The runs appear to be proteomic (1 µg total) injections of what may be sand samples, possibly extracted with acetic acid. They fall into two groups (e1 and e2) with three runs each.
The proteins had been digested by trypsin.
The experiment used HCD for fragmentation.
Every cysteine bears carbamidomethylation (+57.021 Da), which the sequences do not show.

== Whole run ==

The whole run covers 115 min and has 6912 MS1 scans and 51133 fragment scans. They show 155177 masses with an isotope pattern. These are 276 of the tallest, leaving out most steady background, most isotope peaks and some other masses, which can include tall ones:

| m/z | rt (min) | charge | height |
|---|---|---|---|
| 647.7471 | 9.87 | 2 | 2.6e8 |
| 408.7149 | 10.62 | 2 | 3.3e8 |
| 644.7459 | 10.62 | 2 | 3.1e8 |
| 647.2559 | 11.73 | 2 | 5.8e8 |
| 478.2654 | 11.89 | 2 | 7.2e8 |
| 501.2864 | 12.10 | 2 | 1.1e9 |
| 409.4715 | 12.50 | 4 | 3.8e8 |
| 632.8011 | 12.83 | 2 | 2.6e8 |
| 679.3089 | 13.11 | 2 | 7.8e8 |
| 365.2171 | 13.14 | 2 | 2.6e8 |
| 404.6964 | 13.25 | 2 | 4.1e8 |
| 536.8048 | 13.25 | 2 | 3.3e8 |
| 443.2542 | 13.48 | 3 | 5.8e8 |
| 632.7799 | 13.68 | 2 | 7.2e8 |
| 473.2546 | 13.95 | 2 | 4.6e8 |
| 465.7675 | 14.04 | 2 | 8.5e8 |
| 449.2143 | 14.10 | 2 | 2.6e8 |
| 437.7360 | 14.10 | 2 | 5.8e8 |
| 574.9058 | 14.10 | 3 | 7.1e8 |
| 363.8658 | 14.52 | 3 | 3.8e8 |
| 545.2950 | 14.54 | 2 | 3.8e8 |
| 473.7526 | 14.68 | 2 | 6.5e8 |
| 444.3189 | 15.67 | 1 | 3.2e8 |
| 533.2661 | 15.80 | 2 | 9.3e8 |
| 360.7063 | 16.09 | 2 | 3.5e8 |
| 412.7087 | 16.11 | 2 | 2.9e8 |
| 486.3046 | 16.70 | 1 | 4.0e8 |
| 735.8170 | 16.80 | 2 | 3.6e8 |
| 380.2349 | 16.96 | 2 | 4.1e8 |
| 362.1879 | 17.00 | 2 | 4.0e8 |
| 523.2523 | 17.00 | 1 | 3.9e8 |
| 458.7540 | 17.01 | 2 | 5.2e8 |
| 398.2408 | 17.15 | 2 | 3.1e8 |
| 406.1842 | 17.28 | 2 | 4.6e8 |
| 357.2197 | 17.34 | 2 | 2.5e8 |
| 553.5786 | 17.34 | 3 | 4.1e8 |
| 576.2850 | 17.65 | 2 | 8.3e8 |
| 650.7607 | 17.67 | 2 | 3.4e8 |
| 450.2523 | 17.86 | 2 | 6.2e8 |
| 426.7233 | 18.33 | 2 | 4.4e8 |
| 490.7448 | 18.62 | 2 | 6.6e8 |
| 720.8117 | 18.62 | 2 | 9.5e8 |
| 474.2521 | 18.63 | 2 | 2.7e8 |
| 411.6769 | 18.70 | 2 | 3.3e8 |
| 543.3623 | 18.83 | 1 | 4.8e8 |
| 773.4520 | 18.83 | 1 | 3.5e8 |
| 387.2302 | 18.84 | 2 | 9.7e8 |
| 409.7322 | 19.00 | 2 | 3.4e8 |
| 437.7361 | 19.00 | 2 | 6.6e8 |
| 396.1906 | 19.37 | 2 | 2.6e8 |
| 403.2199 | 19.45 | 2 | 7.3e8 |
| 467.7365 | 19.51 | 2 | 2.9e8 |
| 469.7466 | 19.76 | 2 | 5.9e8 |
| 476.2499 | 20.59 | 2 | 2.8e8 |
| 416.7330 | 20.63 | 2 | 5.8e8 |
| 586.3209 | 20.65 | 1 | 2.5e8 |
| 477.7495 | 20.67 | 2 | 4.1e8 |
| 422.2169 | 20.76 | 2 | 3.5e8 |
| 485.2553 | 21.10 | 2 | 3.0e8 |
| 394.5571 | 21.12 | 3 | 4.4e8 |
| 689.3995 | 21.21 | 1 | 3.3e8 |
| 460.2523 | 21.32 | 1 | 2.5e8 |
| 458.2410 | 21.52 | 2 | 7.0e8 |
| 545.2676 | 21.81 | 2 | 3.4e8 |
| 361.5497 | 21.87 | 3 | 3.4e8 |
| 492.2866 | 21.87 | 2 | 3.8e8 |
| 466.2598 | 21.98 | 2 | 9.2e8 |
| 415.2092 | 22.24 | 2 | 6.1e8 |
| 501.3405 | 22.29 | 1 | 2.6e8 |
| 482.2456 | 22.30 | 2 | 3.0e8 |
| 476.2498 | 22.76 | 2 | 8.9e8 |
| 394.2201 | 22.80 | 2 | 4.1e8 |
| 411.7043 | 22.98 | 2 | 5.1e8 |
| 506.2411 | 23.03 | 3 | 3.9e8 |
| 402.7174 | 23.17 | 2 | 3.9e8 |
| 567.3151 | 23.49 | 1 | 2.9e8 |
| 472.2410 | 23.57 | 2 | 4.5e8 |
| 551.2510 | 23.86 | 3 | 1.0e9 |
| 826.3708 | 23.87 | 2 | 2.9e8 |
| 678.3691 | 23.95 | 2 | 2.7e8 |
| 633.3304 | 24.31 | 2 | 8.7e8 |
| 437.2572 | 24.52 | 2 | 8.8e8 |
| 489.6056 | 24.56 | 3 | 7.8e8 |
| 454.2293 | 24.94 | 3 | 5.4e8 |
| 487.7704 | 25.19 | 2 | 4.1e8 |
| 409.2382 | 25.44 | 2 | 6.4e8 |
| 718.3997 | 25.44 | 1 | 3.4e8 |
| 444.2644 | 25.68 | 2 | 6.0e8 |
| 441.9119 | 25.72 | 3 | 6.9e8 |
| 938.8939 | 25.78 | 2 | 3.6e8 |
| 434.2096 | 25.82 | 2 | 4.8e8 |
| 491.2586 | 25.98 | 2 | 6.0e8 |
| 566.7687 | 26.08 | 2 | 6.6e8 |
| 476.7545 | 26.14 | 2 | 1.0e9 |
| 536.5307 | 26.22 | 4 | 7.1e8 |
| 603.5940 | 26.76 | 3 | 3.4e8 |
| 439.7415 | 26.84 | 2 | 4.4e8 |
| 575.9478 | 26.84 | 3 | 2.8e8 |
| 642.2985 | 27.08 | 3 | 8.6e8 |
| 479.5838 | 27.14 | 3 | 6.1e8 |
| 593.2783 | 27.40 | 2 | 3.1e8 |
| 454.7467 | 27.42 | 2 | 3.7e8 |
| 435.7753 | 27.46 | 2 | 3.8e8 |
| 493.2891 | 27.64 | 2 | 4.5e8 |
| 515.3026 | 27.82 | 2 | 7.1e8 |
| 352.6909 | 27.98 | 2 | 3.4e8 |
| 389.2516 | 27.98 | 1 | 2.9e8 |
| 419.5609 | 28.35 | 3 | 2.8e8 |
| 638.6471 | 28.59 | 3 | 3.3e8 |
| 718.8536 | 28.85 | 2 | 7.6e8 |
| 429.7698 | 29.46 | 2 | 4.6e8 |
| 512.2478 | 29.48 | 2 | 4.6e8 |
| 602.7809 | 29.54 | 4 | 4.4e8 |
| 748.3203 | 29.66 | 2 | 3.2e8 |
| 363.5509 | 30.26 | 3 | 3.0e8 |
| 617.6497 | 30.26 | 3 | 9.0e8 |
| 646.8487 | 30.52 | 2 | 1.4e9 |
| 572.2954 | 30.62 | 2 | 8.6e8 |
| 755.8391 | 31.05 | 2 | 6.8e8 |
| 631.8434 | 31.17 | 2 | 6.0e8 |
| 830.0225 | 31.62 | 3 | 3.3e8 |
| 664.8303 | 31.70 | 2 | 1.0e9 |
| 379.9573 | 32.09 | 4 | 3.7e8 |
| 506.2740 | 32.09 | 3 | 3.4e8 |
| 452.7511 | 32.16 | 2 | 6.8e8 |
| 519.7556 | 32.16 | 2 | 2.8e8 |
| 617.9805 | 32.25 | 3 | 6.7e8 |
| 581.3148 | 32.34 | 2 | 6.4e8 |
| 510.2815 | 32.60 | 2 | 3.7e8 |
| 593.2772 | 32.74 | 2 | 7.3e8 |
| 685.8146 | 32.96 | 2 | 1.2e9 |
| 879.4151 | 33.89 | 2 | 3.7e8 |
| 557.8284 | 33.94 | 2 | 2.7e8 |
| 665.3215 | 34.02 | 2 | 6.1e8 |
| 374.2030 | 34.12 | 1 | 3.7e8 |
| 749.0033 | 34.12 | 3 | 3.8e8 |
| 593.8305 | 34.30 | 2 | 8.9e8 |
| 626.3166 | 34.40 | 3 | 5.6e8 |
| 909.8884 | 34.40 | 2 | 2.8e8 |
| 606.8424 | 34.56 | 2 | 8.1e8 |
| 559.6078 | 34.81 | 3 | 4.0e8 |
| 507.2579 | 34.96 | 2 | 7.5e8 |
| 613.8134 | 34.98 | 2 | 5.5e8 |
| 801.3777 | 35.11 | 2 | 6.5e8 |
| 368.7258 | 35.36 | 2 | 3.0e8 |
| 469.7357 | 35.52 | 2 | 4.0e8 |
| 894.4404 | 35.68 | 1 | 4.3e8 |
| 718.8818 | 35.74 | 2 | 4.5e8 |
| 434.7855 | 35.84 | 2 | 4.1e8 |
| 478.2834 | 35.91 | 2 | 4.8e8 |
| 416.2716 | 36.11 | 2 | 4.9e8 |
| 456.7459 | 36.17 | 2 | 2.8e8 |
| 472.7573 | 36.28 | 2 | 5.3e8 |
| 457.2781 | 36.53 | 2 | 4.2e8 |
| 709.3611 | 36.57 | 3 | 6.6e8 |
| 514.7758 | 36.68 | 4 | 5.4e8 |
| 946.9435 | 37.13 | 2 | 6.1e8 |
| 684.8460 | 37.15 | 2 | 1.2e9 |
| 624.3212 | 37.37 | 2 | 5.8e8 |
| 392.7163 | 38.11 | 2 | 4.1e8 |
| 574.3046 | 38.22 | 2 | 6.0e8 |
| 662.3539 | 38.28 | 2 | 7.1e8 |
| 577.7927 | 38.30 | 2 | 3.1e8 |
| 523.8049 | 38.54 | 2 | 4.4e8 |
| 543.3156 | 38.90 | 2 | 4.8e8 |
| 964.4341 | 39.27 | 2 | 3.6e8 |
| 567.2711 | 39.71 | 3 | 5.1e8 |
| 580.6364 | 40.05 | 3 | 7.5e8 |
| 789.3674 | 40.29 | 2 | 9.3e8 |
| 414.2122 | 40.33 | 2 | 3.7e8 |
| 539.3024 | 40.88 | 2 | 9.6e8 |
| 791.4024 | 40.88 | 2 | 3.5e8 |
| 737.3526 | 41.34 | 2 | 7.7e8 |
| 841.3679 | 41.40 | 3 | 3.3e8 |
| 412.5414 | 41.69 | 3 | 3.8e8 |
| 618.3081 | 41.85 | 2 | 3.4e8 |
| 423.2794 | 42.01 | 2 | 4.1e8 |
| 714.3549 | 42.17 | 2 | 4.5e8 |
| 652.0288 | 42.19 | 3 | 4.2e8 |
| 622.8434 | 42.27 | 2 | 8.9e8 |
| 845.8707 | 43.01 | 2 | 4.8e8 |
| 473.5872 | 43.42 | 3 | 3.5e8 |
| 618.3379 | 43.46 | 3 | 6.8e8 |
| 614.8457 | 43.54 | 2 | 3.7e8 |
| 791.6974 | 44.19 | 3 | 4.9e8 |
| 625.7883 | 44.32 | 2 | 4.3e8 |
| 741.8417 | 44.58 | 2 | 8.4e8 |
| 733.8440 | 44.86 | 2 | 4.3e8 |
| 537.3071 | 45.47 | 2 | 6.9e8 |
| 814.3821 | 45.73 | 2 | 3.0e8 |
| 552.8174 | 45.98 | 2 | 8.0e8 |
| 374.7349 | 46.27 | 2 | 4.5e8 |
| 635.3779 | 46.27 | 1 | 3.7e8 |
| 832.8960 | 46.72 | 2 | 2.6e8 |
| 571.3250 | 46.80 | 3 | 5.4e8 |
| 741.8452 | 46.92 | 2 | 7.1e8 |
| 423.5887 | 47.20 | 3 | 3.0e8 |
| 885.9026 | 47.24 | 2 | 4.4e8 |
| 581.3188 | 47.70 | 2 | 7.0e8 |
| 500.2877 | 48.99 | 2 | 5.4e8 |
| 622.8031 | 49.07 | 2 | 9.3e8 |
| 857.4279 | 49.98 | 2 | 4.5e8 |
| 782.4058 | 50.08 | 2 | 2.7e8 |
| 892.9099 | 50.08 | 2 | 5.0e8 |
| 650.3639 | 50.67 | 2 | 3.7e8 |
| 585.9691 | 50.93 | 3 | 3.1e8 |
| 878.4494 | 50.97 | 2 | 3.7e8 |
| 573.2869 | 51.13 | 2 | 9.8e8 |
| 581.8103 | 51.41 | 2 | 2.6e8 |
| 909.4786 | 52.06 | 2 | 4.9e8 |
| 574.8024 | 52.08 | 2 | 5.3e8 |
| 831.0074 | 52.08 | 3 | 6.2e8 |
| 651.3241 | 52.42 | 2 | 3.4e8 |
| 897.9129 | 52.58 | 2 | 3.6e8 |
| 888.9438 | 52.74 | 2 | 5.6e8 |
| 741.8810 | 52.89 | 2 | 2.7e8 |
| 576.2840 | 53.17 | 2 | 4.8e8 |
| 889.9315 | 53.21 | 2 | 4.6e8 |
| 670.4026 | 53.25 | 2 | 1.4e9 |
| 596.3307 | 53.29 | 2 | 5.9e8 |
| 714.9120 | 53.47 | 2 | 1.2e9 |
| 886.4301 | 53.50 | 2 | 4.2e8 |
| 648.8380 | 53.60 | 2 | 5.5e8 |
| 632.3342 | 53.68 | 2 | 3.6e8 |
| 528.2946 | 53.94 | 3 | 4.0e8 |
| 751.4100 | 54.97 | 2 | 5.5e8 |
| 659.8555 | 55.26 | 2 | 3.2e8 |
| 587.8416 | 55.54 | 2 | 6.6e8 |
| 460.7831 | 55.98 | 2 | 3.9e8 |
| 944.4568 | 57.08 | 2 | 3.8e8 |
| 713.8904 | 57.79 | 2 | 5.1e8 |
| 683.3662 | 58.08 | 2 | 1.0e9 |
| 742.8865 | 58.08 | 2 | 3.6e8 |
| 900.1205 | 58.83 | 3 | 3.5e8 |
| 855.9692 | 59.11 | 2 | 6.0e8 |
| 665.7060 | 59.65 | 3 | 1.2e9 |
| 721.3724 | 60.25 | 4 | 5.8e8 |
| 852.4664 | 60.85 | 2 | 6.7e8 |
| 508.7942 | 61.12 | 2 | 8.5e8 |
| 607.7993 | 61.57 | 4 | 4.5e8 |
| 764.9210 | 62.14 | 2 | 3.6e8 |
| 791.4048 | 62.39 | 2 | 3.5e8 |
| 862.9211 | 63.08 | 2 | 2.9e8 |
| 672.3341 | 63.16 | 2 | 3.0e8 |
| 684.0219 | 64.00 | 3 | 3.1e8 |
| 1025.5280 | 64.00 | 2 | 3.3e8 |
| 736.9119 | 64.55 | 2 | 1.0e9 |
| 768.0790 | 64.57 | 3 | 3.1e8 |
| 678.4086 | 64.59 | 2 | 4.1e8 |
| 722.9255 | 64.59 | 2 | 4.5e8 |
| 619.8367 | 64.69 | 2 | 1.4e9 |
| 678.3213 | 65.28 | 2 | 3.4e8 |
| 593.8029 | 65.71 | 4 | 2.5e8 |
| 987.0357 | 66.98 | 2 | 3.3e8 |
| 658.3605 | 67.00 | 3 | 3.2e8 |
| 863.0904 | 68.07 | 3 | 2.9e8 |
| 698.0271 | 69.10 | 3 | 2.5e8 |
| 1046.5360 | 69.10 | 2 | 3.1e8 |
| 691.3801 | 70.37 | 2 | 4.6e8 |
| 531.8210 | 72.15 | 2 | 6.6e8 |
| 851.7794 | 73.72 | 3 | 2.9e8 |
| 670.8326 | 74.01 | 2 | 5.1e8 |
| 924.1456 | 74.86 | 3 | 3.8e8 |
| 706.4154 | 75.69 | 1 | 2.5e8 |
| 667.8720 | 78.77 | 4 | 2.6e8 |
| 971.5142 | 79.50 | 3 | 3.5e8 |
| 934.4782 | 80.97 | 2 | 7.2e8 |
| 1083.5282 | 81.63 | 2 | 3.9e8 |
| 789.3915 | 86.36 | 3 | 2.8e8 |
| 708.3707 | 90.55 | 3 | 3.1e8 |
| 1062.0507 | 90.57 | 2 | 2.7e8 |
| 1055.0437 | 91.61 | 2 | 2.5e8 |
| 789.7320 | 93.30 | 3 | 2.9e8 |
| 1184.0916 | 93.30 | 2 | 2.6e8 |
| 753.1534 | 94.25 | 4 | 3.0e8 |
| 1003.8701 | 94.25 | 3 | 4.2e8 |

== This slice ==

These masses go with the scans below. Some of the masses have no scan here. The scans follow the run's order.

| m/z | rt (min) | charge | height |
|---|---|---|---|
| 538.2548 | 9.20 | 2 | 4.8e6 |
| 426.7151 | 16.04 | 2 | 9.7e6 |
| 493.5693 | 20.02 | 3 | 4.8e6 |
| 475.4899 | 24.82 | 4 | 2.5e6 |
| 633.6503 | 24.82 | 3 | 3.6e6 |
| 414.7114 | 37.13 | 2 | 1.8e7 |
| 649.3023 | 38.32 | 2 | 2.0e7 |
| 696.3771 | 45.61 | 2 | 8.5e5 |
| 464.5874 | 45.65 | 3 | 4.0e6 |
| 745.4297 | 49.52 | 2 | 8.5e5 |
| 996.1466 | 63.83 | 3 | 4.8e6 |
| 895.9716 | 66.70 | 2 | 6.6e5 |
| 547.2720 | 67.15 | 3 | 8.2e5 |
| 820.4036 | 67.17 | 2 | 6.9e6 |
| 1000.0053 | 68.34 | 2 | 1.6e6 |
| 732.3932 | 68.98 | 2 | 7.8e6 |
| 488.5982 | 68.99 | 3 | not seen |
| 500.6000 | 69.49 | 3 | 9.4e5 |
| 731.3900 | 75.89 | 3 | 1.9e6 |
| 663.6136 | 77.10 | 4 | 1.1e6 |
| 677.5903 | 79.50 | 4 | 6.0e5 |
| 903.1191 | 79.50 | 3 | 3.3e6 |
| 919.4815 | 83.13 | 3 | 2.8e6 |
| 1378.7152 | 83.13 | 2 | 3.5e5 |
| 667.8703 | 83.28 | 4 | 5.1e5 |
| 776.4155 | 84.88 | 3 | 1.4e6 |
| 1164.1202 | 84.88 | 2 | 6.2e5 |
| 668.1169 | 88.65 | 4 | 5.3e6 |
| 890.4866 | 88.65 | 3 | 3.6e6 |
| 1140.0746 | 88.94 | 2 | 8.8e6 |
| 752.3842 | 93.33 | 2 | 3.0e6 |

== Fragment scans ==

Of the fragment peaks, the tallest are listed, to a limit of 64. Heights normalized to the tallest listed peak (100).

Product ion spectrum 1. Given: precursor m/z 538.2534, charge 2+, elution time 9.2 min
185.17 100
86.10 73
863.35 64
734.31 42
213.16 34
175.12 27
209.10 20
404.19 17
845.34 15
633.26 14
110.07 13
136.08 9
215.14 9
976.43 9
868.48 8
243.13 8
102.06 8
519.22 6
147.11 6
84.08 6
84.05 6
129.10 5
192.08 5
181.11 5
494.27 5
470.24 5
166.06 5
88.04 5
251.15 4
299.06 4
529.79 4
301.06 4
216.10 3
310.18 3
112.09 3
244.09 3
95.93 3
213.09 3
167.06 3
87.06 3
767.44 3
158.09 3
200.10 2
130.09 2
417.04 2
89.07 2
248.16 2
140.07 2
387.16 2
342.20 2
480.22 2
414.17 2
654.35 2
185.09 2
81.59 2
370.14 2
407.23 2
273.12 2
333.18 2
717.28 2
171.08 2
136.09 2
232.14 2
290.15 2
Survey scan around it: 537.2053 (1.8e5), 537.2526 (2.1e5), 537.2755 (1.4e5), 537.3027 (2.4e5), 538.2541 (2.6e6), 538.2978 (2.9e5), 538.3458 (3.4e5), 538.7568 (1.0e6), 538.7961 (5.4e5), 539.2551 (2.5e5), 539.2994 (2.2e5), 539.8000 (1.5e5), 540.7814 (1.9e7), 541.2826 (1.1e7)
Identified fragments: y1 = 175.12, y2 = 290.15, y3 = 404.19, y4 = 519.22, y5 = 633.26, y6 = 734.31, y7 = 863.35, y8 = 976.43, b2 = 213.16, b3 = 342.20, y1-NH3 = 158.09, y2-NH3 = 273.12, y3-NH3 = 387.16, y6-NH3 = 717.28, y7-H2O = 845.34, a2 = 185.17, LE-CO internal = 215.14, TN internal = 216.10, LE internal = 243.13, imm E-H2O = 84.05, imm L/I = 86.10, imm N = 87.06, imm D = 88.04, imm E = 102.06, imm R-NH3 = 112.09
ID: VLETNDNDR
Confidence: firm, 99%

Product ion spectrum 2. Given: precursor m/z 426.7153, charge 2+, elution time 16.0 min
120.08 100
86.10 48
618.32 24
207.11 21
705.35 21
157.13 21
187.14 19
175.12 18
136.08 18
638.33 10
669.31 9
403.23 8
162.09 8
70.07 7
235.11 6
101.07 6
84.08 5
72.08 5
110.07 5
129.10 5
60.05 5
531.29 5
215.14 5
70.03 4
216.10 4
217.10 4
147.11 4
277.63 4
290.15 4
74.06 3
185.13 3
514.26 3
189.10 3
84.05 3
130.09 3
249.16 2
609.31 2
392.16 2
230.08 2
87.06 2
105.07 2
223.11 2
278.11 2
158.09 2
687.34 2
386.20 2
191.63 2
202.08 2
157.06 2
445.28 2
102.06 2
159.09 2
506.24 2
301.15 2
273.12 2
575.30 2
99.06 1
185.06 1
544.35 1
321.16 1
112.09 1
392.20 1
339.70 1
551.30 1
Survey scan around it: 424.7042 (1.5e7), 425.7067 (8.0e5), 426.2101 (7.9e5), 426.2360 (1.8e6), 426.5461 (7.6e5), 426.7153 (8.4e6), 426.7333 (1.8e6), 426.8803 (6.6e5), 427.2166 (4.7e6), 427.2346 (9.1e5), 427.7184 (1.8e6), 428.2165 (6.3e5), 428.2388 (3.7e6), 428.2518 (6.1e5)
Identified fragments: y1 = 175.12, y2 = 290.15, y3 = 403.23, y4 = 531.29, y5 = 618.32, y6 = 705.35, b2 = 235.11, y1-NH3 = 158.09, y2-NH3 = 273.12, y3-NH3 = 386.20, y4-NH3 = 514.26, y5-NH3++ = 301.15, y6-H2O = 687.34, b2-H2O = 217.10, a2 = 207.11, SQ internal = 216.10, imm S = 60.05, imm Q-NH3 = 84.05, imm L/I = 86.10, imm Q = 101.07, imm R-NH3 = 112.09, imm F = 120.08
ID: FSSQLDR
Confidence: firm, 99%

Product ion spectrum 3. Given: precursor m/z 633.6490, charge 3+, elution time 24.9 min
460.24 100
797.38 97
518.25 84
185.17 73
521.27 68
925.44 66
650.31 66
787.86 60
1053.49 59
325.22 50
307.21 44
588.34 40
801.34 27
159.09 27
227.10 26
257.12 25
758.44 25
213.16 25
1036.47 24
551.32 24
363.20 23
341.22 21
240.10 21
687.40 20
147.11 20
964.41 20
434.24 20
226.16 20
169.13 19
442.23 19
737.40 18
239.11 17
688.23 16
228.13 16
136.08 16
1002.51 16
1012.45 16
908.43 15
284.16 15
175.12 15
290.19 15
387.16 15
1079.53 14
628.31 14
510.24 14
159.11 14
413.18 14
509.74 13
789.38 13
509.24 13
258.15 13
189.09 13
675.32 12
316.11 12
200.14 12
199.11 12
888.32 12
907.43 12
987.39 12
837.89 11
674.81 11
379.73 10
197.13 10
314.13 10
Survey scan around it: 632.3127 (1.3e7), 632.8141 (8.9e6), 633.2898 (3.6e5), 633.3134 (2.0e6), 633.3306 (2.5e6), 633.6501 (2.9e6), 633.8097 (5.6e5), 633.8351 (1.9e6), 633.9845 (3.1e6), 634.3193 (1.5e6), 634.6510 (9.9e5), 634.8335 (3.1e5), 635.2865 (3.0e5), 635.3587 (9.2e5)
Identified fragments: y1 = 147.11, y4 = 460.24, y5 = 588.34, y6 = 687.40, y7 = 758.44, y7++ = 379.73, y9 = 1002.51, y11++ = 674.81, y13++ = 787.86, b2 = 226.16, b3 = 325.22, b5 = 551.32, b6 = 737.40, b8 = 1012.45, y2-H2O = 258.15, y4-H2O = 442.23, b3-H2O = 307.21, PSE internal = 314.13, DEA internal = 316.11, imm W = 159.09, y11++ isotope = 675.32
ID: KPVPEWCDEAVKPSEK
Confidence: firm, 99%
Probable second peptide in the scan: LVQQFESASTR (2+), giving y1 = 175.12, b2 = 213.16, b3 = 341.22, y4 = 434.24, y5 = 521.27, y6 = 650.31, y7 = 797.38, y8 = 925.44, y9 = 1053.49

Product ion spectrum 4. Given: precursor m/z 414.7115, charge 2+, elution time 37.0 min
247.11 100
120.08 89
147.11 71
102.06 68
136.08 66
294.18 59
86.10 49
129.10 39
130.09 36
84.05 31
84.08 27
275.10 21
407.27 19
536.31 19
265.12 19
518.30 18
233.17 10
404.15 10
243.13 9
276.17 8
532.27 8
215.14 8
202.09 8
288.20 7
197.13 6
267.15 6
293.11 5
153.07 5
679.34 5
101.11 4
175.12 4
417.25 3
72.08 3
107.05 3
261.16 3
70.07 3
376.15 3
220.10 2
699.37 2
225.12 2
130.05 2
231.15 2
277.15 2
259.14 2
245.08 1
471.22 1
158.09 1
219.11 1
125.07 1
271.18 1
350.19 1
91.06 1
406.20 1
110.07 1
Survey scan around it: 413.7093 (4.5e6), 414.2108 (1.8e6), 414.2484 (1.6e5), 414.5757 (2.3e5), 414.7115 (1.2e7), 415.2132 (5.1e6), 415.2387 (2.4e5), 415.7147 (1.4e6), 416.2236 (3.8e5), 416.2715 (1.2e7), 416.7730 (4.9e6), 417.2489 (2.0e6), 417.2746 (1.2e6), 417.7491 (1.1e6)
Identified fragments: nothing assigned
ID: unassigned

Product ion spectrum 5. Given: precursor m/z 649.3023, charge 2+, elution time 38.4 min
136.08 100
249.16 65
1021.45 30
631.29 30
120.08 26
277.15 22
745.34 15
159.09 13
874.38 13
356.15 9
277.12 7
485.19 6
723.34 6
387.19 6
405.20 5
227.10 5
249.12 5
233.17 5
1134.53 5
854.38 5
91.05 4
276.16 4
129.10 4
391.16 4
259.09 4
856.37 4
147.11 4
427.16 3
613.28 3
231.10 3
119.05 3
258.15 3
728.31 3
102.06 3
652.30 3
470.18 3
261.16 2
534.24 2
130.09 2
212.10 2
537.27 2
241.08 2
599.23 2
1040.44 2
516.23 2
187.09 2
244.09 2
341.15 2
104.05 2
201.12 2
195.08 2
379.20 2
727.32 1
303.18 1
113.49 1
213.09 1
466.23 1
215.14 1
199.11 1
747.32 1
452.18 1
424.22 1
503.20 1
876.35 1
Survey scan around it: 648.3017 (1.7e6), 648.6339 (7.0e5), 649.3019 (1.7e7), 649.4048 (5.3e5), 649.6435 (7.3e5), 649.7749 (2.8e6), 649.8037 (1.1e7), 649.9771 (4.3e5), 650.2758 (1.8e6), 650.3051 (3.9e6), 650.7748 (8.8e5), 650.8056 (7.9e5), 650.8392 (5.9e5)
Identified fragments: y1 = 147.11, y2 = 276.16, y3 = 405.20, y4 = 534.24, y5 = 631.29, y6 = 745.34, y7 = 874.38, y8 = 1021.45, y9 = 1134.53, b2 = 277.15, b3 = 424.22, y1-H2O = 129.10, y1-NH3 = 130.09, y2-H2O = 258.15, y3-H2O = 387.19, y4-H2O = 516.23, y5-H2O = 613.28, y6-H2O = 727.32, y6-NH3 = 728.31, y7-H2O = 856.37, a2 = 249.16, PE-CO internal = 199.11, NP internal = 212.10, PE internal = 227.10, EE-CO internal = 231.10, LF-CO internal = 233.17, EE-H2O internal = 241.08, EN internal = 244.09, FE-CO internal = 249.12, EE internal = 259.09, LF internal = 261.16, FE internal = 277.12, ENP internal = 341.15, PEE internal = 356.15, FEN internal = 391.16, PEEE internal = 485.19, imm E = 102.06, imm F = 120.08, imm Y = 136.08
ID: YLFENPEEEK
Confidence: firm, 99%

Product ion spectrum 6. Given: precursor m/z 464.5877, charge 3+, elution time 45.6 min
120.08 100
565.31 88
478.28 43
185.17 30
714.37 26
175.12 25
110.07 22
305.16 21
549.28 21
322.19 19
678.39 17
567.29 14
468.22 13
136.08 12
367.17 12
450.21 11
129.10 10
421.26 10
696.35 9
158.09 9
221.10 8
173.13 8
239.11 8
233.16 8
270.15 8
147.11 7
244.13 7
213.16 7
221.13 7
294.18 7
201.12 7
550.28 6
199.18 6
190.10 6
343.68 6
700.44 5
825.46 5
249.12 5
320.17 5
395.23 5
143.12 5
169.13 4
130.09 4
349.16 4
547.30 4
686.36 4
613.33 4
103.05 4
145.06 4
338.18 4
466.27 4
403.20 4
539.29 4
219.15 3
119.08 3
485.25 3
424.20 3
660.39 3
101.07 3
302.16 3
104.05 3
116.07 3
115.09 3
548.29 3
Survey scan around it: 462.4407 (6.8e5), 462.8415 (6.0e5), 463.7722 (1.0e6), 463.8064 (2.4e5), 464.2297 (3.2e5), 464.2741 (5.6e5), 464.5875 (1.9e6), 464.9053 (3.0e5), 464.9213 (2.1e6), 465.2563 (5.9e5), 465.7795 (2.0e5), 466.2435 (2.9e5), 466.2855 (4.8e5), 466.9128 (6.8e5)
Identified fragments: y1 = 175.12, y2 = 322.19, y3 = 421.26, y4 = 478.28, y5 = 565.31, y6 = 678.39, y7 = 825.46, b3 = 367.17, b4 = 468.22, b5 = 567.29, y1-NH3 = 158.09, y2-NH3 = 305.16, y5-H2O = 547.30, y5-NH3 = 548.29, b3-H2O = 349.16, b4-H2O = 450.21, b5-H2O = 549.28, b6-H2O = 696.35, a5 = 539.29, SG internal = 145.06, TV-CO internal = 173.13, TV internal = 201.12, HT-H2O internal = 221.10, HT internal = 239.11, SGV internal = 244.13, HTV internal = 338.18, HTVF internal = 485.25, imm Q = 101.07, imm H = 110.07, imm F = 120.08
ID: TQHTVFLSGVFR
Confidence: firm, 98%

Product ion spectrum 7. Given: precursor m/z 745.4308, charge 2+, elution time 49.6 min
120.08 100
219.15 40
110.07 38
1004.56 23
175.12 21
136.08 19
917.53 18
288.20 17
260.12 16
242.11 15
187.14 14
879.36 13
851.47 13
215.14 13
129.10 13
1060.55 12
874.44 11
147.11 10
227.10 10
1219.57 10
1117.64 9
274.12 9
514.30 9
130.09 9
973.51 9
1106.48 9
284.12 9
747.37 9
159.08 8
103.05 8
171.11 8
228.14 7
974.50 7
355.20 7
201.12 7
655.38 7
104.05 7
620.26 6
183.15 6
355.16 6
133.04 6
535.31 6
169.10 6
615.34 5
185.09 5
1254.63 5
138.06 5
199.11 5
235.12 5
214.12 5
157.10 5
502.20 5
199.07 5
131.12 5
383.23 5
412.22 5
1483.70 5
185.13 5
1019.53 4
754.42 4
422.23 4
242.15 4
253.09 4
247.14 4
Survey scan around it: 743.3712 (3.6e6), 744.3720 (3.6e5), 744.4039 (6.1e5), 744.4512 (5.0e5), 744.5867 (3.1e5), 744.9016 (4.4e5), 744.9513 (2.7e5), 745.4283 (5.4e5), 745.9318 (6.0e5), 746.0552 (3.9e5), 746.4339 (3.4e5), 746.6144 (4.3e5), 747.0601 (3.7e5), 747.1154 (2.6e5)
Identified fragments: y1 = 147.11, y4 = 422.23, y5 = 535.31, y9 = 917.53, y10 = 1004.56, b2 = 159.08, b3 = 260.12, y1-H2O = 129.10, y1-NH3 = 130.09, b3-H2O = 242.11, b4-H2O = 355.20
ID: TGTLLSPSVVLTSSK
Confidence: firm, 99%

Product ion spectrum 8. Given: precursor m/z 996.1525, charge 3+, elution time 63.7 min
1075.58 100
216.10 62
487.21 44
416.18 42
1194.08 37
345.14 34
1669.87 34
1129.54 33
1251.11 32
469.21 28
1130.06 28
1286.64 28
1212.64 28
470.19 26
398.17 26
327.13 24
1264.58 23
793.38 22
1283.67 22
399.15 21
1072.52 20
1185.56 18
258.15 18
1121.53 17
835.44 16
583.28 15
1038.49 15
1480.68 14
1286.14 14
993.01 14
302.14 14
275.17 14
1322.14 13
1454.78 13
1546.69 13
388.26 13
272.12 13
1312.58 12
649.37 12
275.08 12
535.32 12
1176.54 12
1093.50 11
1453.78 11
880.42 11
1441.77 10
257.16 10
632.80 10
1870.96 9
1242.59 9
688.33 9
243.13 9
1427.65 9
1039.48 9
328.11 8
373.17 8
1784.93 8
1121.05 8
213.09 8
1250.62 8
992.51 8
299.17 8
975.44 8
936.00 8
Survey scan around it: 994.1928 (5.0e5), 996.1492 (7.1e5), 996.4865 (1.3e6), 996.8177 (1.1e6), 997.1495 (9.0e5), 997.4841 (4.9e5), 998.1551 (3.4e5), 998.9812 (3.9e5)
Identified fragments: y2 = 275.17, y3 = 388.26, y4 = 535.32, y5 = 649.37, y9 = 1075.58, y10 = 1212.64, y11 = 1283.67, y13 = 1453.78, y15 = 1669.87, y15++ = 835.44, y18++ = 992.51, y19++ = 1072.52, y20++ = 1129.54, y21++ = 1194.08, y22++ = 1250.62, y23++ = 1286.14, b2 = 216.10, b3 = 345.14, b4 = 416.18, b5 = 487.21, y2-H2O = 257.16, y2-NH3 = 258.15, y21-NH3++ = 1185.56, b3-H2O = 327.13, b3-NH3 = 328.11, b4-H2O = 398.17, b4-NH3 = 399.15, b5-H2O = 469.21, b5-NH3 = 470.19, b6-NH3 = 583.28, PD internal = 213.09, LE internal = 243.13, EAA internal = 272.12, NC internal = 275.08, TEA internal = 302.14, TEAA internal = 373.17, PDLTNF internal = 688.33, y18++ isotope = 993.01, y23++ isotope = 1286.64, y13 isotope = 1454.78
ID: NTEAALENCNSISEGLAHPDLTNFLQK
Confidence: firm, 99%

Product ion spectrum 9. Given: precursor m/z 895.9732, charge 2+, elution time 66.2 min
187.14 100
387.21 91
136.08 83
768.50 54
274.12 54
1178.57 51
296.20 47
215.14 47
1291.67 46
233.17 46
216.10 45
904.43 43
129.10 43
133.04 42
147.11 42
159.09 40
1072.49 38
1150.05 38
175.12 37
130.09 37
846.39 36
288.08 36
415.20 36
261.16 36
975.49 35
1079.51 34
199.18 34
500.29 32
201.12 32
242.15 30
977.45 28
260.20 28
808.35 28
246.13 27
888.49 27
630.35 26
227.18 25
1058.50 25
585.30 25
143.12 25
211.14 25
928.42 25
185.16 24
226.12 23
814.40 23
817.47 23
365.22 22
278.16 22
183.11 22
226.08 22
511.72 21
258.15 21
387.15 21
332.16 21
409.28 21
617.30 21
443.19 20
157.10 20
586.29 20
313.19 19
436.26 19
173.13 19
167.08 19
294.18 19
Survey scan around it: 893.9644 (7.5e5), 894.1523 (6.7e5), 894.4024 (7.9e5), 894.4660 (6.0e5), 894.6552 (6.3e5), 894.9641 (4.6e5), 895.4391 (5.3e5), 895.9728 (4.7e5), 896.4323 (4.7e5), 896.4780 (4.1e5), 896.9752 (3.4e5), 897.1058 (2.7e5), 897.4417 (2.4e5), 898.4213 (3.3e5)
Identified fragments: y1 = 147.11, y2 = 294.18, y3 = 365.22, y4 = 436.26, y10 = 1079.51, y11 = 1178.57, y12 = 1291.67, b2 = 227.18, b3 = 387.21, b4 = 500.29, y1-H2O = 129.10, y1-NH3 = 130.09, a2 = 199.18, VAA internal = 242.15, imm C(cam) = 133.04
ID: LLCIIVDNEADVAAFK
Confidence: firm, 99%

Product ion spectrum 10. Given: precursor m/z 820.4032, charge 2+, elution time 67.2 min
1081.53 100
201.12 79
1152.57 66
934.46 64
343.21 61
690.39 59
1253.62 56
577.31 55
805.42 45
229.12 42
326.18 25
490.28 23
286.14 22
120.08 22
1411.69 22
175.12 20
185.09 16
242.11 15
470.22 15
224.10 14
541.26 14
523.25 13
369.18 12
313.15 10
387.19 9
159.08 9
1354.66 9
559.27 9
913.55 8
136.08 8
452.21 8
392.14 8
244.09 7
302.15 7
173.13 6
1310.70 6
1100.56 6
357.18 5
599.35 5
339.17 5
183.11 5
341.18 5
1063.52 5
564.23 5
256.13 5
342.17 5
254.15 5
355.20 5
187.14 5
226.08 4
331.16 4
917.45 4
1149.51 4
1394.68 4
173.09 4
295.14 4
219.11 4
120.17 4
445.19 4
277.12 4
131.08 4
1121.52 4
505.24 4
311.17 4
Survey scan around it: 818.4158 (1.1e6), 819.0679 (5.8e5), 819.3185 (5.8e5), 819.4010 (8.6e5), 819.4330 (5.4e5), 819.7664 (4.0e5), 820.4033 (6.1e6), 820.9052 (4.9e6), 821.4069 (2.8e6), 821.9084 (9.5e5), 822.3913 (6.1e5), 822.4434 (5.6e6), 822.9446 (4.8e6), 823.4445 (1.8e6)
Identified fragments: y1 = 175.12, y3 = 343.21, y4 = 490.28, y5 = 577.31, y6 = 690.39, y7 = 805.42, y8 = 934.46, y9 = 1081.53, y10 = 1152.57, y11 = 1253.62, y12 = 1354.66, y13 = 1411.69, b2 = 229.12, b3 = 286.14, b4 = 387.19, b6 = 559.27, y3-NH3 = 326.18, y9-H2O = 1063.52, b4-H2O = 369.18, b5-H2O = 470.22, a2 = 201.12, GT-CO internal = 131.08, GT internal = 159.08, TA internal = 173.09, AF internal = 219.11, FE internal = 277.12, GTTA internal = 331.16, FED internal = 392.14, imm F = 120.08
ID: DLGTTAFEDISFPAR
Confidence: firm, 99%

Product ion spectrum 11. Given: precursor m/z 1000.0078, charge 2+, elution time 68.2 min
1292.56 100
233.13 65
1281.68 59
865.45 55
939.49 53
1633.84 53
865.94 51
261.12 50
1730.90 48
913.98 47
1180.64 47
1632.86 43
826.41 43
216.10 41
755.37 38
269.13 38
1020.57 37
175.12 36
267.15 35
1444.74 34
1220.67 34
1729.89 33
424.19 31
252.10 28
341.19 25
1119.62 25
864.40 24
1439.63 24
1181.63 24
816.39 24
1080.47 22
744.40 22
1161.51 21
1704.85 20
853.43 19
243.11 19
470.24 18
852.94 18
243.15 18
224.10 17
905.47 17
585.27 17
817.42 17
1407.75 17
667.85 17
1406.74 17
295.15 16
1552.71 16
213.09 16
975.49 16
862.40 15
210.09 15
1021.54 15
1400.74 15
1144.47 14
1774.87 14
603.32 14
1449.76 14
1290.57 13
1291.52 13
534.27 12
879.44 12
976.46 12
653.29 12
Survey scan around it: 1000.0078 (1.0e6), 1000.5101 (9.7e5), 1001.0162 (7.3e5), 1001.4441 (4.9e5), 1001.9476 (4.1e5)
Identified fragments: y3 = 341.19, y4 = 470.24, y5 = 585.27, y7 = 755.37, y8 = 826.41, y9 = 939.49, y12 = 1180.64, y13 = 1281.68, y14 = 1444.74, y16 = 1704.85, y16++ = 852.94, b2 = 295.15, a2 = 267.15, PYY internal = 424.19
ID: FFPYYTGAILAGIDEHGK
Confidence: firm, 99%

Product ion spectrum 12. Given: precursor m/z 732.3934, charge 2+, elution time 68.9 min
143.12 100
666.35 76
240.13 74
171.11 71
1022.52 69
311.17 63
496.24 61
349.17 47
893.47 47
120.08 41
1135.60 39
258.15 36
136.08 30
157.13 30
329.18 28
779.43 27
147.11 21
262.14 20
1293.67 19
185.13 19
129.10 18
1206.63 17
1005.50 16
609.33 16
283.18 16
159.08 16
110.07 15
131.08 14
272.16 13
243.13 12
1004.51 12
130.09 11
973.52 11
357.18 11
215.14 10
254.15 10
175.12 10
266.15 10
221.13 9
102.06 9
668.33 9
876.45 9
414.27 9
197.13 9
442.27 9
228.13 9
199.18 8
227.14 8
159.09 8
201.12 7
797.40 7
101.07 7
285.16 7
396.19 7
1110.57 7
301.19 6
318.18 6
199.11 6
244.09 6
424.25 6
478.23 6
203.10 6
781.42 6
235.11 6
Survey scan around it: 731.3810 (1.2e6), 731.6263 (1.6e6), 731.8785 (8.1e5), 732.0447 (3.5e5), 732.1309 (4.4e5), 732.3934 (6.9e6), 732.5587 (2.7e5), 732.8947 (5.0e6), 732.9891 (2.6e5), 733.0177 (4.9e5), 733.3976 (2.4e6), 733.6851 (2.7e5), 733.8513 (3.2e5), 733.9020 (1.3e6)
Identified fragments: y1 = 147.11, y2 = 262.14, y3 = 349.17, y4 = 496.24, y5 = 609.33, y6 = 666.35, y7 = 779.43, y8 = 893.47, y9 = 1022.52, y10 = 1135.60, y11 = 1206.63, y12 = 1293.67, b2 = 171.11, b3 = 258.15, b4 = 329.18, b5 = 442.27, y1-H2O = 129.10, y1-NH3 = 130.09, y4-H2O = 478.23, y8-NH3 = 876.45, y9-H2O = 1004.51, y9-NH3 = 1005.50, b3-H2O = 240.13, b4-H2O = 311.17, b5-H2O = 424.25, a2 = 143.12, a4 = 301.19, a5 = 414.27, SA-CO internal = 131.08, AL-CO internal = 157.13, SA internal = 159.08, AL internal = 185.13, LS internal = 201.12, LE-CO internal = 215.14, NL internal = 228.13, FS internal = 235.11, LE internal = 243.13, EN internal = 244.09, LSA-H2O internal = 254.15, LSA internal = 272.16, NLG internal = 285.16, GLF internal = 318.18, LEN internal = 357.18, imm E = 102.06, imm F = 120.08
ID: GLSALENLGLFSDK
Confidence: firm, 99%

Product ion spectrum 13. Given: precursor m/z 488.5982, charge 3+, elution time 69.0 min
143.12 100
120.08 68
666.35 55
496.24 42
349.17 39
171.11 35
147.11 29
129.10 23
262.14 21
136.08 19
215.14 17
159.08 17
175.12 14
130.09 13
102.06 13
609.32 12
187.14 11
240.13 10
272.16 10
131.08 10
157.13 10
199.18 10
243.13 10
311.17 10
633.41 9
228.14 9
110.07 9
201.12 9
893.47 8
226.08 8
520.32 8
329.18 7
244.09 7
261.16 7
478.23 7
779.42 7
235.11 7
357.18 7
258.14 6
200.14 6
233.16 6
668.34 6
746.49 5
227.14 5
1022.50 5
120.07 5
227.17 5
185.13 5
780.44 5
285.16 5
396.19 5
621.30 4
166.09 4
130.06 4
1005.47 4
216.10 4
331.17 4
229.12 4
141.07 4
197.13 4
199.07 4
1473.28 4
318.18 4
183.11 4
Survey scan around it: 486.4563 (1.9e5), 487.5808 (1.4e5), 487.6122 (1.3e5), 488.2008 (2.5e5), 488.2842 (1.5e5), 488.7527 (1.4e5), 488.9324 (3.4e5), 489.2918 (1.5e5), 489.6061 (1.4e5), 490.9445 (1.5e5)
The same neutral mass as scan 12, at another charge and at about the same time. The peaks in common include scan 12's y2, y3, y4, y5, y6, y7, y8 and y9.
Identified fragments: y1 = 147.11, y2 = 262.14, y3 = 349.17, y4 = 496.24, y5 = 609.32, y6 = 666.35, y7 = 779.42, y8 = 893.47, y9 = 1022.50, b2 = 171.11, b3 = 258.14, b4 = 329.18, y1-H2O = 129.10, y1-NH3 = 130.09, y3-H2O = 331.17, y3-H2O++ = 166.09, y4-H2O = 478.23, y9-NH3 = 1005.47, b3-H2O = 240.13, b4-H2O = 311.17, b8-H2O = 780.44, a2 = 143.12, SA-CO internal = 131.08, SA-H2O internal = 141.07, AL-CO internal = 157.13, SA internal = 159.08, LS-H2O internal = 183.11, AL internal = 185.13, NL-CO internal = 200.14, LS internal = 201.12, LE-CO internal = 215.14, EN-CO internal = 216.10, EN-H2O internal = 226.08, NL internal = 228.14, LF-CO internal = 233.16, FS internal = 235.11, LE internal = 243.13, EN internal = 244.09, LF internal = 261.16, LSA internal = 272.16, NLG internal = 285.16, LEN internal = 357.18, imm E = 102.06, imm F = 120.08
ID: GLSALENLGLFSDK
Confidence: firm, 99%

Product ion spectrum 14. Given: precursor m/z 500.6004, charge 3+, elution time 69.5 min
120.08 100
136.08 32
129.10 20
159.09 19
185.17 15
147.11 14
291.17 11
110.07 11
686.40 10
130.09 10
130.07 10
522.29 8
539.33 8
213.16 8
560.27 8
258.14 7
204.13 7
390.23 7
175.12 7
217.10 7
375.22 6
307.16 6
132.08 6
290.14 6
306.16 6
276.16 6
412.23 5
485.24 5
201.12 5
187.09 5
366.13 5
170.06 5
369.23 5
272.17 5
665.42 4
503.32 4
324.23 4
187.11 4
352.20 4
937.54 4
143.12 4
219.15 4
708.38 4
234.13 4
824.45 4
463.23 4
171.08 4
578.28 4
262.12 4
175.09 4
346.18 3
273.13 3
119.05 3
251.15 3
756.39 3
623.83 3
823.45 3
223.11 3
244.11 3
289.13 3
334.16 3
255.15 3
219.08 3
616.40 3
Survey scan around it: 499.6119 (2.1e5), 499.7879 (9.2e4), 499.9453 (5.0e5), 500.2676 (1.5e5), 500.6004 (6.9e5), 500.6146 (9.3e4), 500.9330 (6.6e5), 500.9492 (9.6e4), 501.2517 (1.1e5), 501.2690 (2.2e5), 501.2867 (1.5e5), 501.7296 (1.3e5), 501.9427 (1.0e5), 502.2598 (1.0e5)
Identified fragments: y1 = 147.11, y2 = 276.16, y3 = 375.22, y4 = 522.29, y5 = 708.38, b2 = 213.16, b5 = 578.28, y1-H2O = 129.10, y1-NH3 = 130.09, y2-H2O = 258.14, y5-NH3++ = 346.18, b5-H2O = 560.27, a2 = 185.17, WF-CO internal = 306.16, WF internal = 334.16, YSD internal = 366.13, imm F = 120.08, imm Y = 136.08, imm W = 159.09
ID: IVYSDLTWFVEK
Confidence: firm, 99%

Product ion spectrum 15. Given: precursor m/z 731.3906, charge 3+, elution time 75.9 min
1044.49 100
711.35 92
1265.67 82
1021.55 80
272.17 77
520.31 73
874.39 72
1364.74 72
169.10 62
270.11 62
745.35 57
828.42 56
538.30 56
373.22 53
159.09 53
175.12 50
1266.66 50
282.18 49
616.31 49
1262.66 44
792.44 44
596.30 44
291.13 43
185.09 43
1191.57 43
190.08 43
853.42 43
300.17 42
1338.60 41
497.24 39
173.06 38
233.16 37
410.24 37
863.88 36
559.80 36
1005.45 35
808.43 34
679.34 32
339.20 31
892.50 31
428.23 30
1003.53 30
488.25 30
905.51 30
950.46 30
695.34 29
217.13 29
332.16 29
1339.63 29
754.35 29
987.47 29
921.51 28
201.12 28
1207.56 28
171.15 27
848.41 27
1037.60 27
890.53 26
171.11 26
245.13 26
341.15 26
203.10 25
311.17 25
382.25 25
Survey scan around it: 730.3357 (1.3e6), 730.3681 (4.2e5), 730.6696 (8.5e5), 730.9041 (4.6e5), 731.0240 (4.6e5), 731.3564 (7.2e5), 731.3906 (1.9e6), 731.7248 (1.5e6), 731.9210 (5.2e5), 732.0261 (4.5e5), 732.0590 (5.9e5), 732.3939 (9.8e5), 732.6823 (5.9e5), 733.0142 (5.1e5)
Identified fragments: y2 = 190.08, y3 = 291.13, y9 = 828.42, b2 = 300.17, b3 = 428.23, b7 = 892.50, b8 = 1021.55, b9++ = 559.80, b10 = 1265.67, b11 = 1364.74, y2-NH3 = 173.06, a2 = 272.17, PAL internal = 282.18, PALG internal = 339.20, PALGA internal = 410.24, PALGAQ internal = 538.30, imm W = 159.09
ID: LWQLLHTEPFVPALGAQTGN
Confidence: good, 90%

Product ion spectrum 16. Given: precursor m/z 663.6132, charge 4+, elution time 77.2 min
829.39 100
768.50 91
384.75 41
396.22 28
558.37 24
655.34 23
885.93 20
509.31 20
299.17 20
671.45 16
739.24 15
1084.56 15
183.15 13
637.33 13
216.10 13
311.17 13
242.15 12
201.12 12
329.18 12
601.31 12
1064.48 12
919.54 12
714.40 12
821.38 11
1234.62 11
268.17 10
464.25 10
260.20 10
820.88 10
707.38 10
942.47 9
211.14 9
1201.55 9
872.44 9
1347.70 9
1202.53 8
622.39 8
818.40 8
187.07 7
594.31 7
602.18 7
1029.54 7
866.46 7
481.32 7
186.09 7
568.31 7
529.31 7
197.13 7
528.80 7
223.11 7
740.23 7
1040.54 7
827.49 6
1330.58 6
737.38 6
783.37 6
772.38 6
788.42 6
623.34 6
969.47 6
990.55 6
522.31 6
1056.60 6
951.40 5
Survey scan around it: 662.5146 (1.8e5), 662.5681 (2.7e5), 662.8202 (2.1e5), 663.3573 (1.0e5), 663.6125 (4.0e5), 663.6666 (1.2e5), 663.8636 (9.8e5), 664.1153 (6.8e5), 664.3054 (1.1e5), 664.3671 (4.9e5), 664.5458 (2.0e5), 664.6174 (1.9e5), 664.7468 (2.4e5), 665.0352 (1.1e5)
Identified fragments: y2 = 260.20, y5 = 558.37, y6 = 671.45, y7 = 768.50, y7++ = 384.75, b2 = 216.10, b3 = 329.18, b5 = 594.31, b6 = 707.38, b8 = 919.54, b9 = 1056.60, b9++ = 528.80, b14++ = 829.39, b15++ = 885.93, b16++ = 942.47, b3-H2O = 311.17, b14-NH3++ = 820.88, LP-CO internal = 183.15, GQ internal = 186.09, LP internal = 211.14, IQ internal = 242.15, PLG internal = 268.17, LGQ internal = 299.17, PLGQ internal = 396.22, PLGQI internal = 509.31, PLGQIL internal = 622.39, b9++ isotope = 529.31, b14-NH3++ isotope = 821.38
ID: NTIQHILVHMEN(-nh3)EDILPLGQILK
Confidence: fair, 70%

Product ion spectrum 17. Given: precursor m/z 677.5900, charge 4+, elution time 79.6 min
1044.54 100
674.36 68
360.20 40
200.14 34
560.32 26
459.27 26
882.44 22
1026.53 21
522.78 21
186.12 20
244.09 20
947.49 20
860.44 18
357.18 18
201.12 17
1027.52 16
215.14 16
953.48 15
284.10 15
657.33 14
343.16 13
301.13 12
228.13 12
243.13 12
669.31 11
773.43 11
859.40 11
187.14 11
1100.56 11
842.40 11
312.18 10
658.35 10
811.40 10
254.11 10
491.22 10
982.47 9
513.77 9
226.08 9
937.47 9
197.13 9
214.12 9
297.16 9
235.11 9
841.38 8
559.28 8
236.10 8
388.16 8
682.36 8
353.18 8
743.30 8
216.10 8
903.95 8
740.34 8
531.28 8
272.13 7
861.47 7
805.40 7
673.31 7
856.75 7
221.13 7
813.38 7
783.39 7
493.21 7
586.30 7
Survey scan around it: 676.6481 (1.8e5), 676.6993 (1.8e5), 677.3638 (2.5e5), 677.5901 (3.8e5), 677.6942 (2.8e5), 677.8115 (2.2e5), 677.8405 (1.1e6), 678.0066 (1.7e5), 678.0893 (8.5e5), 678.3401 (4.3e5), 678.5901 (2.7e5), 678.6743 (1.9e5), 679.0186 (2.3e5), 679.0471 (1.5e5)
Identified fragments: y3 = 360.20, y4 = 459.27, y5 = 560.32, y6 = 674.36, y7 = 773.43, y9 = 947.49, y10 = 1044.54, y10++ = 522.78, b2 = 301.13, b3 = 388.16, b8 = 859.40, y6-NH3 = 657.33, y10-H2O = 1026.53, y10-NH3 = 1027.52, y10-H2O++ = 513.77, b2-NH3 = 284.10, b7-NH3 = 743.30, b8-H2O = 841.38, NV-CO internal = 186.12, TI-CO internal = 187.14, VP internal = 197.13, TV internal = 201.12, NV internal = 214.12, TI internal = 215.14, NT internal = 216.10, EN-H2O internal = 226.08, IE internal = 243.13, EN internal = 244.09, PSS-H2O internal = 254.11, PSS internal = 272.13, ENV internal = 343.16, IEN internal = 357.18
ID: WNSAVDSVFTTIENVPSSVNTVANR
Confidence: good, 90%

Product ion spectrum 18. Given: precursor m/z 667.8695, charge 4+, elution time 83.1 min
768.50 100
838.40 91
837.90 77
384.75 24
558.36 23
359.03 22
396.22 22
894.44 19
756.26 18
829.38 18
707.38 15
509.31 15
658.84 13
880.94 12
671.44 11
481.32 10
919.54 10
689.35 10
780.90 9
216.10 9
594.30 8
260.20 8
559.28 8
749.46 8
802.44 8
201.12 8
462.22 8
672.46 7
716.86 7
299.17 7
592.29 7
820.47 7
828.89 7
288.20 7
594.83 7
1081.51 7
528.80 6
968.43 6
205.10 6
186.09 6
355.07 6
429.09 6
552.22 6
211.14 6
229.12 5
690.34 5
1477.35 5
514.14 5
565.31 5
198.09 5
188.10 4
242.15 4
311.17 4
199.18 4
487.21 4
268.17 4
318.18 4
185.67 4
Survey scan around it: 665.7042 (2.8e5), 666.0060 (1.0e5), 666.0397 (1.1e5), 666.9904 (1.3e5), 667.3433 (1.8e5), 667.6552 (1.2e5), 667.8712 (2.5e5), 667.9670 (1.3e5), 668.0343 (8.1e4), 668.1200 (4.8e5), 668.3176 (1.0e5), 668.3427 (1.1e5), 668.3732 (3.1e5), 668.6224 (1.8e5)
Identified fragments: y2 = 260.20, y5 = 558.36, y6 = 671.44, y7 = 768.50, y7++ = 384.75, b2 = 216.10, b5 = 594.30, b6 = 707.38, b7 = 820.47, b8 = 919.54, b9++ = 528.80, b11++ = 658.84, b14++ = 837.90, b15++ = 894.44, b2-H2O = 198.09, b3-H2O = 311.17, b14-H2O++ = 828.89, b14-NH3++ = 829.38, a2 = 188.10, GQ internal = 186.09, DI-CO internal = 201.12, LP internal = 211.14, DI internal = 229.12, IQ internal = 242.15, PLG internal = 268.17, LGQ internal = 299.17, PLGQ internal = 396.22, PLGQI internal = 509.31, b14++ isotope = 838.40
ID: NTIQHILVHMENEDILPLGQILK
Confidence: firm, 99%

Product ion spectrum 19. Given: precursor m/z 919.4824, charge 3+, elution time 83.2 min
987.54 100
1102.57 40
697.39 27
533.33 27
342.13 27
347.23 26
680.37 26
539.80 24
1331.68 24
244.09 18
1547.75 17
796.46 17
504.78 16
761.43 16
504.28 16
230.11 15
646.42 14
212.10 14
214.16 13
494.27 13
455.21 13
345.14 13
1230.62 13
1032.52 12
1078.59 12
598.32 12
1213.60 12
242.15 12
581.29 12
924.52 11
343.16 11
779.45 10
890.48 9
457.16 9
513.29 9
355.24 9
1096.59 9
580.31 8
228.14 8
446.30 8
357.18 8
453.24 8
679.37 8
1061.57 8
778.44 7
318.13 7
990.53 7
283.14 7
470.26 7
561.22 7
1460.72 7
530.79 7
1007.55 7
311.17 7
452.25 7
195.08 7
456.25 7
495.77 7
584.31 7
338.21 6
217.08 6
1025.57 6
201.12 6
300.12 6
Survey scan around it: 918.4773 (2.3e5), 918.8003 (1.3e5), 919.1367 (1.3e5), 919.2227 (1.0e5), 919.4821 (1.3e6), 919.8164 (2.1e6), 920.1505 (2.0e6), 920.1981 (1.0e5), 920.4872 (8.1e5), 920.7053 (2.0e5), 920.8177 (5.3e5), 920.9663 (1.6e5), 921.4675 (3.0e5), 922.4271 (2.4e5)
Identified fragments: y3 = 347.23, y4 = 446.30, y5 = 533.33, y6 = 646.42, y7 = 761.43, y8 = 890.48, y9 = 987.54, y9++ = 494.27, y10 = 1102.57, y11 = 1230.62, y12 = 1331.68, y13 = 1460.72, y14 = 1547.75, b2 = 242.15, b3 = 355.24, b4 = 470.26, b5 = 598.32, b6 = 697.39, b7 = 796.46, b8 = 924.52, b9 = 1025.57, b10 = 1096.59, y11-NH3 = 1213.60, b3-NH3 = 338.21, b4-H2O = 452.25, b4-NH3 = 453.24, b5-H2O = 580.31, b5-NH3 = 581.29, b6-H2O = 679.37, b6-NH3 = 680.37, b7-H2O = 778.44, b9-H2O = 1007.55, b10-H2O = 1078.59, a2 = 214.16, LS internal = 201.12, QT-H2O internal = 212.10, SE internal = 217.08, QV internal = 228.14, QT internal = 230.11, DQ internal = 244.09, SET-H2O internal = 300.12, SET internal = 318.13, DPE internal = 342.13, DQV internal = 343.16, TQD internal = 345.14, IDQ internal = 357.18, PEDI internal = 455.21, IDQV internal = 456.25, DPED internal = 457.16
ID: QLIDQVVQTALSETQDPEDISVTVK
Confidence: firm, 99%

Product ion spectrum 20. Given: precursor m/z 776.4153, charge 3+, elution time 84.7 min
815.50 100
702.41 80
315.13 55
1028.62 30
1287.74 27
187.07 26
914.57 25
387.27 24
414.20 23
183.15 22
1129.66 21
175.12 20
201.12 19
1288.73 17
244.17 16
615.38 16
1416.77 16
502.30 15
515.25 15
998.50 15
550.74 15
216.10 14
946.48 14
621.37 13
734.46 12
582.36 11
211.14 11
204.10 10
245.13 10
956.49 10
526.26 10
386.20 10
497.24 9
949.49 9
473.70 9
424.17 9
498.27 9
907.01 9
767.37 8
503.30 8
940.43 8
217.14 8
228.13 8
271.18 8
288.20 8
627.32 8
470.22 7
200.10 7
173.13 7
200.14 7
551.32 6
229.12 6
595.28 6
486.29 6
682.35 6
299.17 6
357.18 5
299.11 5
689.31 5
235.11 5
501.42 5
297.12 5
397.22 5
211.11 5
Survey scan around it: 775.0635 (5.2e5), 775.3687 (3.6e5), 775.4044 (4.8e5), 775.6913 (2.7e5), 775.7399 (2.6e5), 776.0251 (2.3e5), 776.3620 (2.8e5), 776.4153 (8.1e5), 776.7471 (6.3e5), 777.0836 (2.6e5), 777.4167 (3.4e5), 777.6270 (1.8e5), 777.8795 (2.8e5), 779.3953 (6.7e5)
Identified fragments: y1 = 175.12, y2 = 288.20, y3 = 387.27, y4 = 502.30, y5 = 615.38, y6 = 702.41, y7 = 815.50, y8 = 914.57, y9 = 1028.62, y10 = 1129.66, y13 = 1416.77, b2 = 187.07, b3 = 315.13, b4 = 414.20, b5 = 515.25, y2-NH3 = 271.18, b3-H2O = 297.12, b5-H2O = 497.24, a4 = 386.20, VT-CO internal = 173.13, PI-CO internal = 183.15, AQ internal = 200.10, QV-CO internal = 200.14, VT internal = 201.12, PI internal = 211.14, TN internal = 216.10, QV internal = 228.13, LD internal = 229.12, AQV internal = 299.17, TPIW internal = 498.27
ID: DAQVTPIWEGTTNVLSLDVLR
Confidence: firm, 99%

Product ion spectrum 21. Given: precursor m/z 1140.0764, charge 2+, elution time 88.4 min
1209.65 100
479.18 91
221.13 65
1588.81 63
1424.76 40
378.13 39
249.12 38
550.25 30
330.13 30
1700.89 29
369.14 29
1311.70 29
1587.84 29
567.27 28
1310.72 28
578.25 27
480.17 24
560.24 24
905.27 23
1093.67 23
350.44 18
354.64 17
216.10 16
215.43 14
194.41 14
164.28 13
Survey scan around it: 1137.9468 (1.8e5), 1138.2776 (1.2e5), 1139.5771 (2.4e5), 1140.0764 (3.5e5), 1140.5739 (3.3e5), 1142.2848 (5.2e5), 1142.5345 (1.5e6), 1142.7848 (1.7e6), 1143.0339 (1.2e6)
Identified fragments: nothing assigned
ID: none found

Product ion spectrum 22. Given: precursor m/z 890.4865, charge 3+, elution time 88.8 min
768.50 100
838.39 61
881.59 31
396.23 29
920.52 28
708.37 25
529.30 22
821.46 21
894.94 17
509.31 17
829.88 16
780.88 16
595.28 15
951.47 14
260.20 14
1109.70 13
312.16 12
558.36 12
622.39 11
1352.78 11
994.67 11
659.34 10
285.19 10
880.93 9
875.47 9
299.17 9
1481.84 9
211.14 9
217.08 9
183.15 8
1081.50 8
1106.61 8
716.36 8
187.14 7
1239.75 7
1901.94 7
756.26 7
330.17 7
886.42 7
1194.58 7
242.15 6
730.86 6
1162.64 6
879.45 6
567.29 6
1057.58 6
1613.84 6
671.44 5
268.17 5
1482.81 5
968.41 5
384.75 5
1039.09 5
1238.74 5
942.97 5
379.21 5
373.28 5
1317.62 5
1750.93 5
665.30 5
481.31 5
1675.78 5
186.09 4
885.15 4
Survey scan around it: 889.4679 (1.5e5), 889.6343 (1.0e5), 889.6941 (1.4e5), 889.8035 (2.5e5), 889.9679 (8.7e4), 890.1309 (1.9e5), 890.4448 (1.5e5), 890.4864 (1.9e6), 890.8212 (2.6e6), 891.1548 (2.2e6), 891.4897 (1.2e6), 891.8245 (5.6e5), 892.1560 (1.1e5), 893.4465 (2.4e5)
Against scan 18, the neutral mass is about 0.99 Da heavier. Recurring here: that scan's y2, y5, y6, y7 and y7++. Moved by the same mass: that scan's b2 to 217.08, b5 to 595.28, b6 to 708.37, b7 to 821.46, b8 to 920.52.
Identified fragments: y2 = 260.20, y3 = 373.28, y3++ = 187.14, y5 = 558.36, y6 = 671.44, y7 = 768.50, y7++ = 384.75, y8 = 881.59, y9 = 994.67, y10 = 1109.70, y11 = 1238.74, y12 = 1352.78, y13 = 1481.84, y15++ = 875.47, y19++ = 1106.61, b2 = 217.08, b3 = 330.17, b5 = 595.28, b6 = 708.37, b7 = 821.46, b8 = 920.52, b9 = 1057.58, b9++ = 529.30, b11++ = 659.34, b12++ = 716.36, b13++ = 780.88, b14 = 1675.78, b14++ = 838.39, b15++ = 894.94, b16 = 1901.94, b16++ = 951.47, b3-H2O = 312.16, b14-NH3++ = 829.88, b15-NH3++ = 886.42, b16-NH3++ = 942.97, a5 = 567.29, LP-CO internal = 183.15, GQ internal = 186.09, LP internal = 211.14, IQ internal = 242.15, PLG internal = 268.17, LGQ internal = 299.17, IQH internal = 379.21, PLGQ internal = 396.23, PLGQI internal = 509.31, PLGQIL internal = 622.39, y11 isotope = 1239.75
ID: N(deam)TIQHILVHMENEDILPLGQILK
Confidence: firm, 98%

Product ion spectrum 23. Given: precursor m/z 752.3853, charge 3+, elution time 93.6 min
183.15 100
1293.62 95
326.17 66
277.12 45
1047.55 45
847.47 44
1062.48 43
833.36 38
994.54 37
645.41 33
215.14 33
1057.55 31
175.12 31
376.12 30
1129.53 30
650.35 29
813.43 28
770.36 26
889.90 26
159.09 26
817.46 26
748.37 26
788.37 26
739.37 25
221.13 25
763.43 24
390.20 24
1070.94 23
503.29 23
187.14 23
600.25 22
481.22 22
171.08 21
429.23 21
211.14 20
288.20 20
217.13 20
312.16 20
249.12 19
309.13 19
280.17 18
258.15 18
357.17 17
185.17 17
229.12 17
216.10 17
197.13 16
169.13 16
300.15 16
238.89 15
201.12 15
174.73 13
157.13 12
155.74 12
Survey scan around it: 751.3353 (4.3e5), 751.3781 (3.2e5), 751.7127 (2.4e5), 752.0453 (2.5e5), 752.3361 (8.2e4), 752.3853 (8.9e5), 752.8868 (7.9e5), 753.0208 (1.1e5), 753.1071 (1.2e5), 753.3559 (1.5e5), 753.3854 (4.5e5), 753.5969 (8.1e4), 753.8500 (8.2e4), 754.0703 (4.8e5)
Identified fragments: nothing assigned
ID: no peptide assigned

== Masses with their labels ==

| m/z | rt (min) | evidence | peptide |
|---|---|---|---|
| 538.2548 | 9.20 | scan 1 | VLETNDNDR |
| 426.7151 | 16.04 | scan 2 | FSSQLDR |
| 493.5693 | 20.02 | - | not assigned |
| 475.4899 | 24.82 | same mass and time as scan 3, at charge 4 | KPVPEWCDEAVKPSEK |
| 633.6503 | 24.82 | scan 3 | KPVPEWCDEAVKPSEK |
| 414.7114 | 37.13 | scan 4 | not assigned |
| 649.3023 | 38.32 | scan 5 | YLFENPEEEK |
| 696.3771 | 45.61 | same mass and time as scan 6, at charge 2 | TQHTVFLSGVFR |
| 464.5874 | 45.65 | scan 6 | TQHTVFLSGVFR |
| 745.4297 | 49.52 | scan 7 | TGTLLSPSVVLTSSK |
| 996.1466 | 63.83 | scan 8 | NTEAALENCNSISEGLAHPDLTNFLQK |
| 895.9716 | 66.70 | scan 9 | LLCIIVDNEADVAAFK |
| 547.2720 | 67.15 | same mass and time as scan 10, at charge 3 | DLGTTAFEDISFPAR |
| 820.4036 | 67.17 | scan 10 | DLGTTAFEDISFPAR |
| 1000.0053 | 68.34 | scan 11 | FFPYYTGAILAGIDEHGK |
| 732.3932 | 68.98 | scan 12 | GLSALENLGLFSDK |
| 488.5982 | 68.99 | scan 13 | GLSALENLGLFSDK |
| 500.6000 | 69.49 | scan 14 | IVYSDLTWFVEK |
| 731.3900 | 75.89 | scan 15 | LWQLLHTEPFVPALGAQTGN |
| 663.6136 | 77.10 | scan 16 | NTIQHILVHMEN(-nh3)EDILPLGQILK (uncertain) |
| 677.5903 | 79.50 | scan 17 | WNSAVDSVFTTIENVPSSVNTVANR |
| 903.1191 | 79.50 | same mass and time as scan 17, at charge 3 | WNSAVDSVFTTIENVPSSVNTVANR |
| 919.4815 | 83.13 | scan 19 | QLIDQVVQTALSETQDPEDISVTVK |
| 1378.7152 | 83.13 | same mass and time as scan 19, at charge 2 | QLIDQVVQTALSETQDPEDISVTVK |
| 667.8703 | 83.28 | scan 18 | NTIQHILVHMENEDILPLGQILK |
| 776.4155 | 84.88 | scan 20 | DAQVTPIWEGTTNVLSLDVLR |
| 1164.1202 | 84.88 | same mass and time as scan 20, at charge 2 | DAQVTPIWEGTTNVLSLDVLR |
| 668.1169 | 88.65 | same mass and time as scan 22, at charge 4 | N(deam)TIQHILVHMENEDILPLGQILK |
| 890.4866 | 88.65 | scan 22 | N(deam)TIQHILVHMENEDILPLGQILK |
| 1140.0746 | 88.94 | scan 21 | not assigned |
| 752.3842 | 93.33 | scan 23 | not assigned |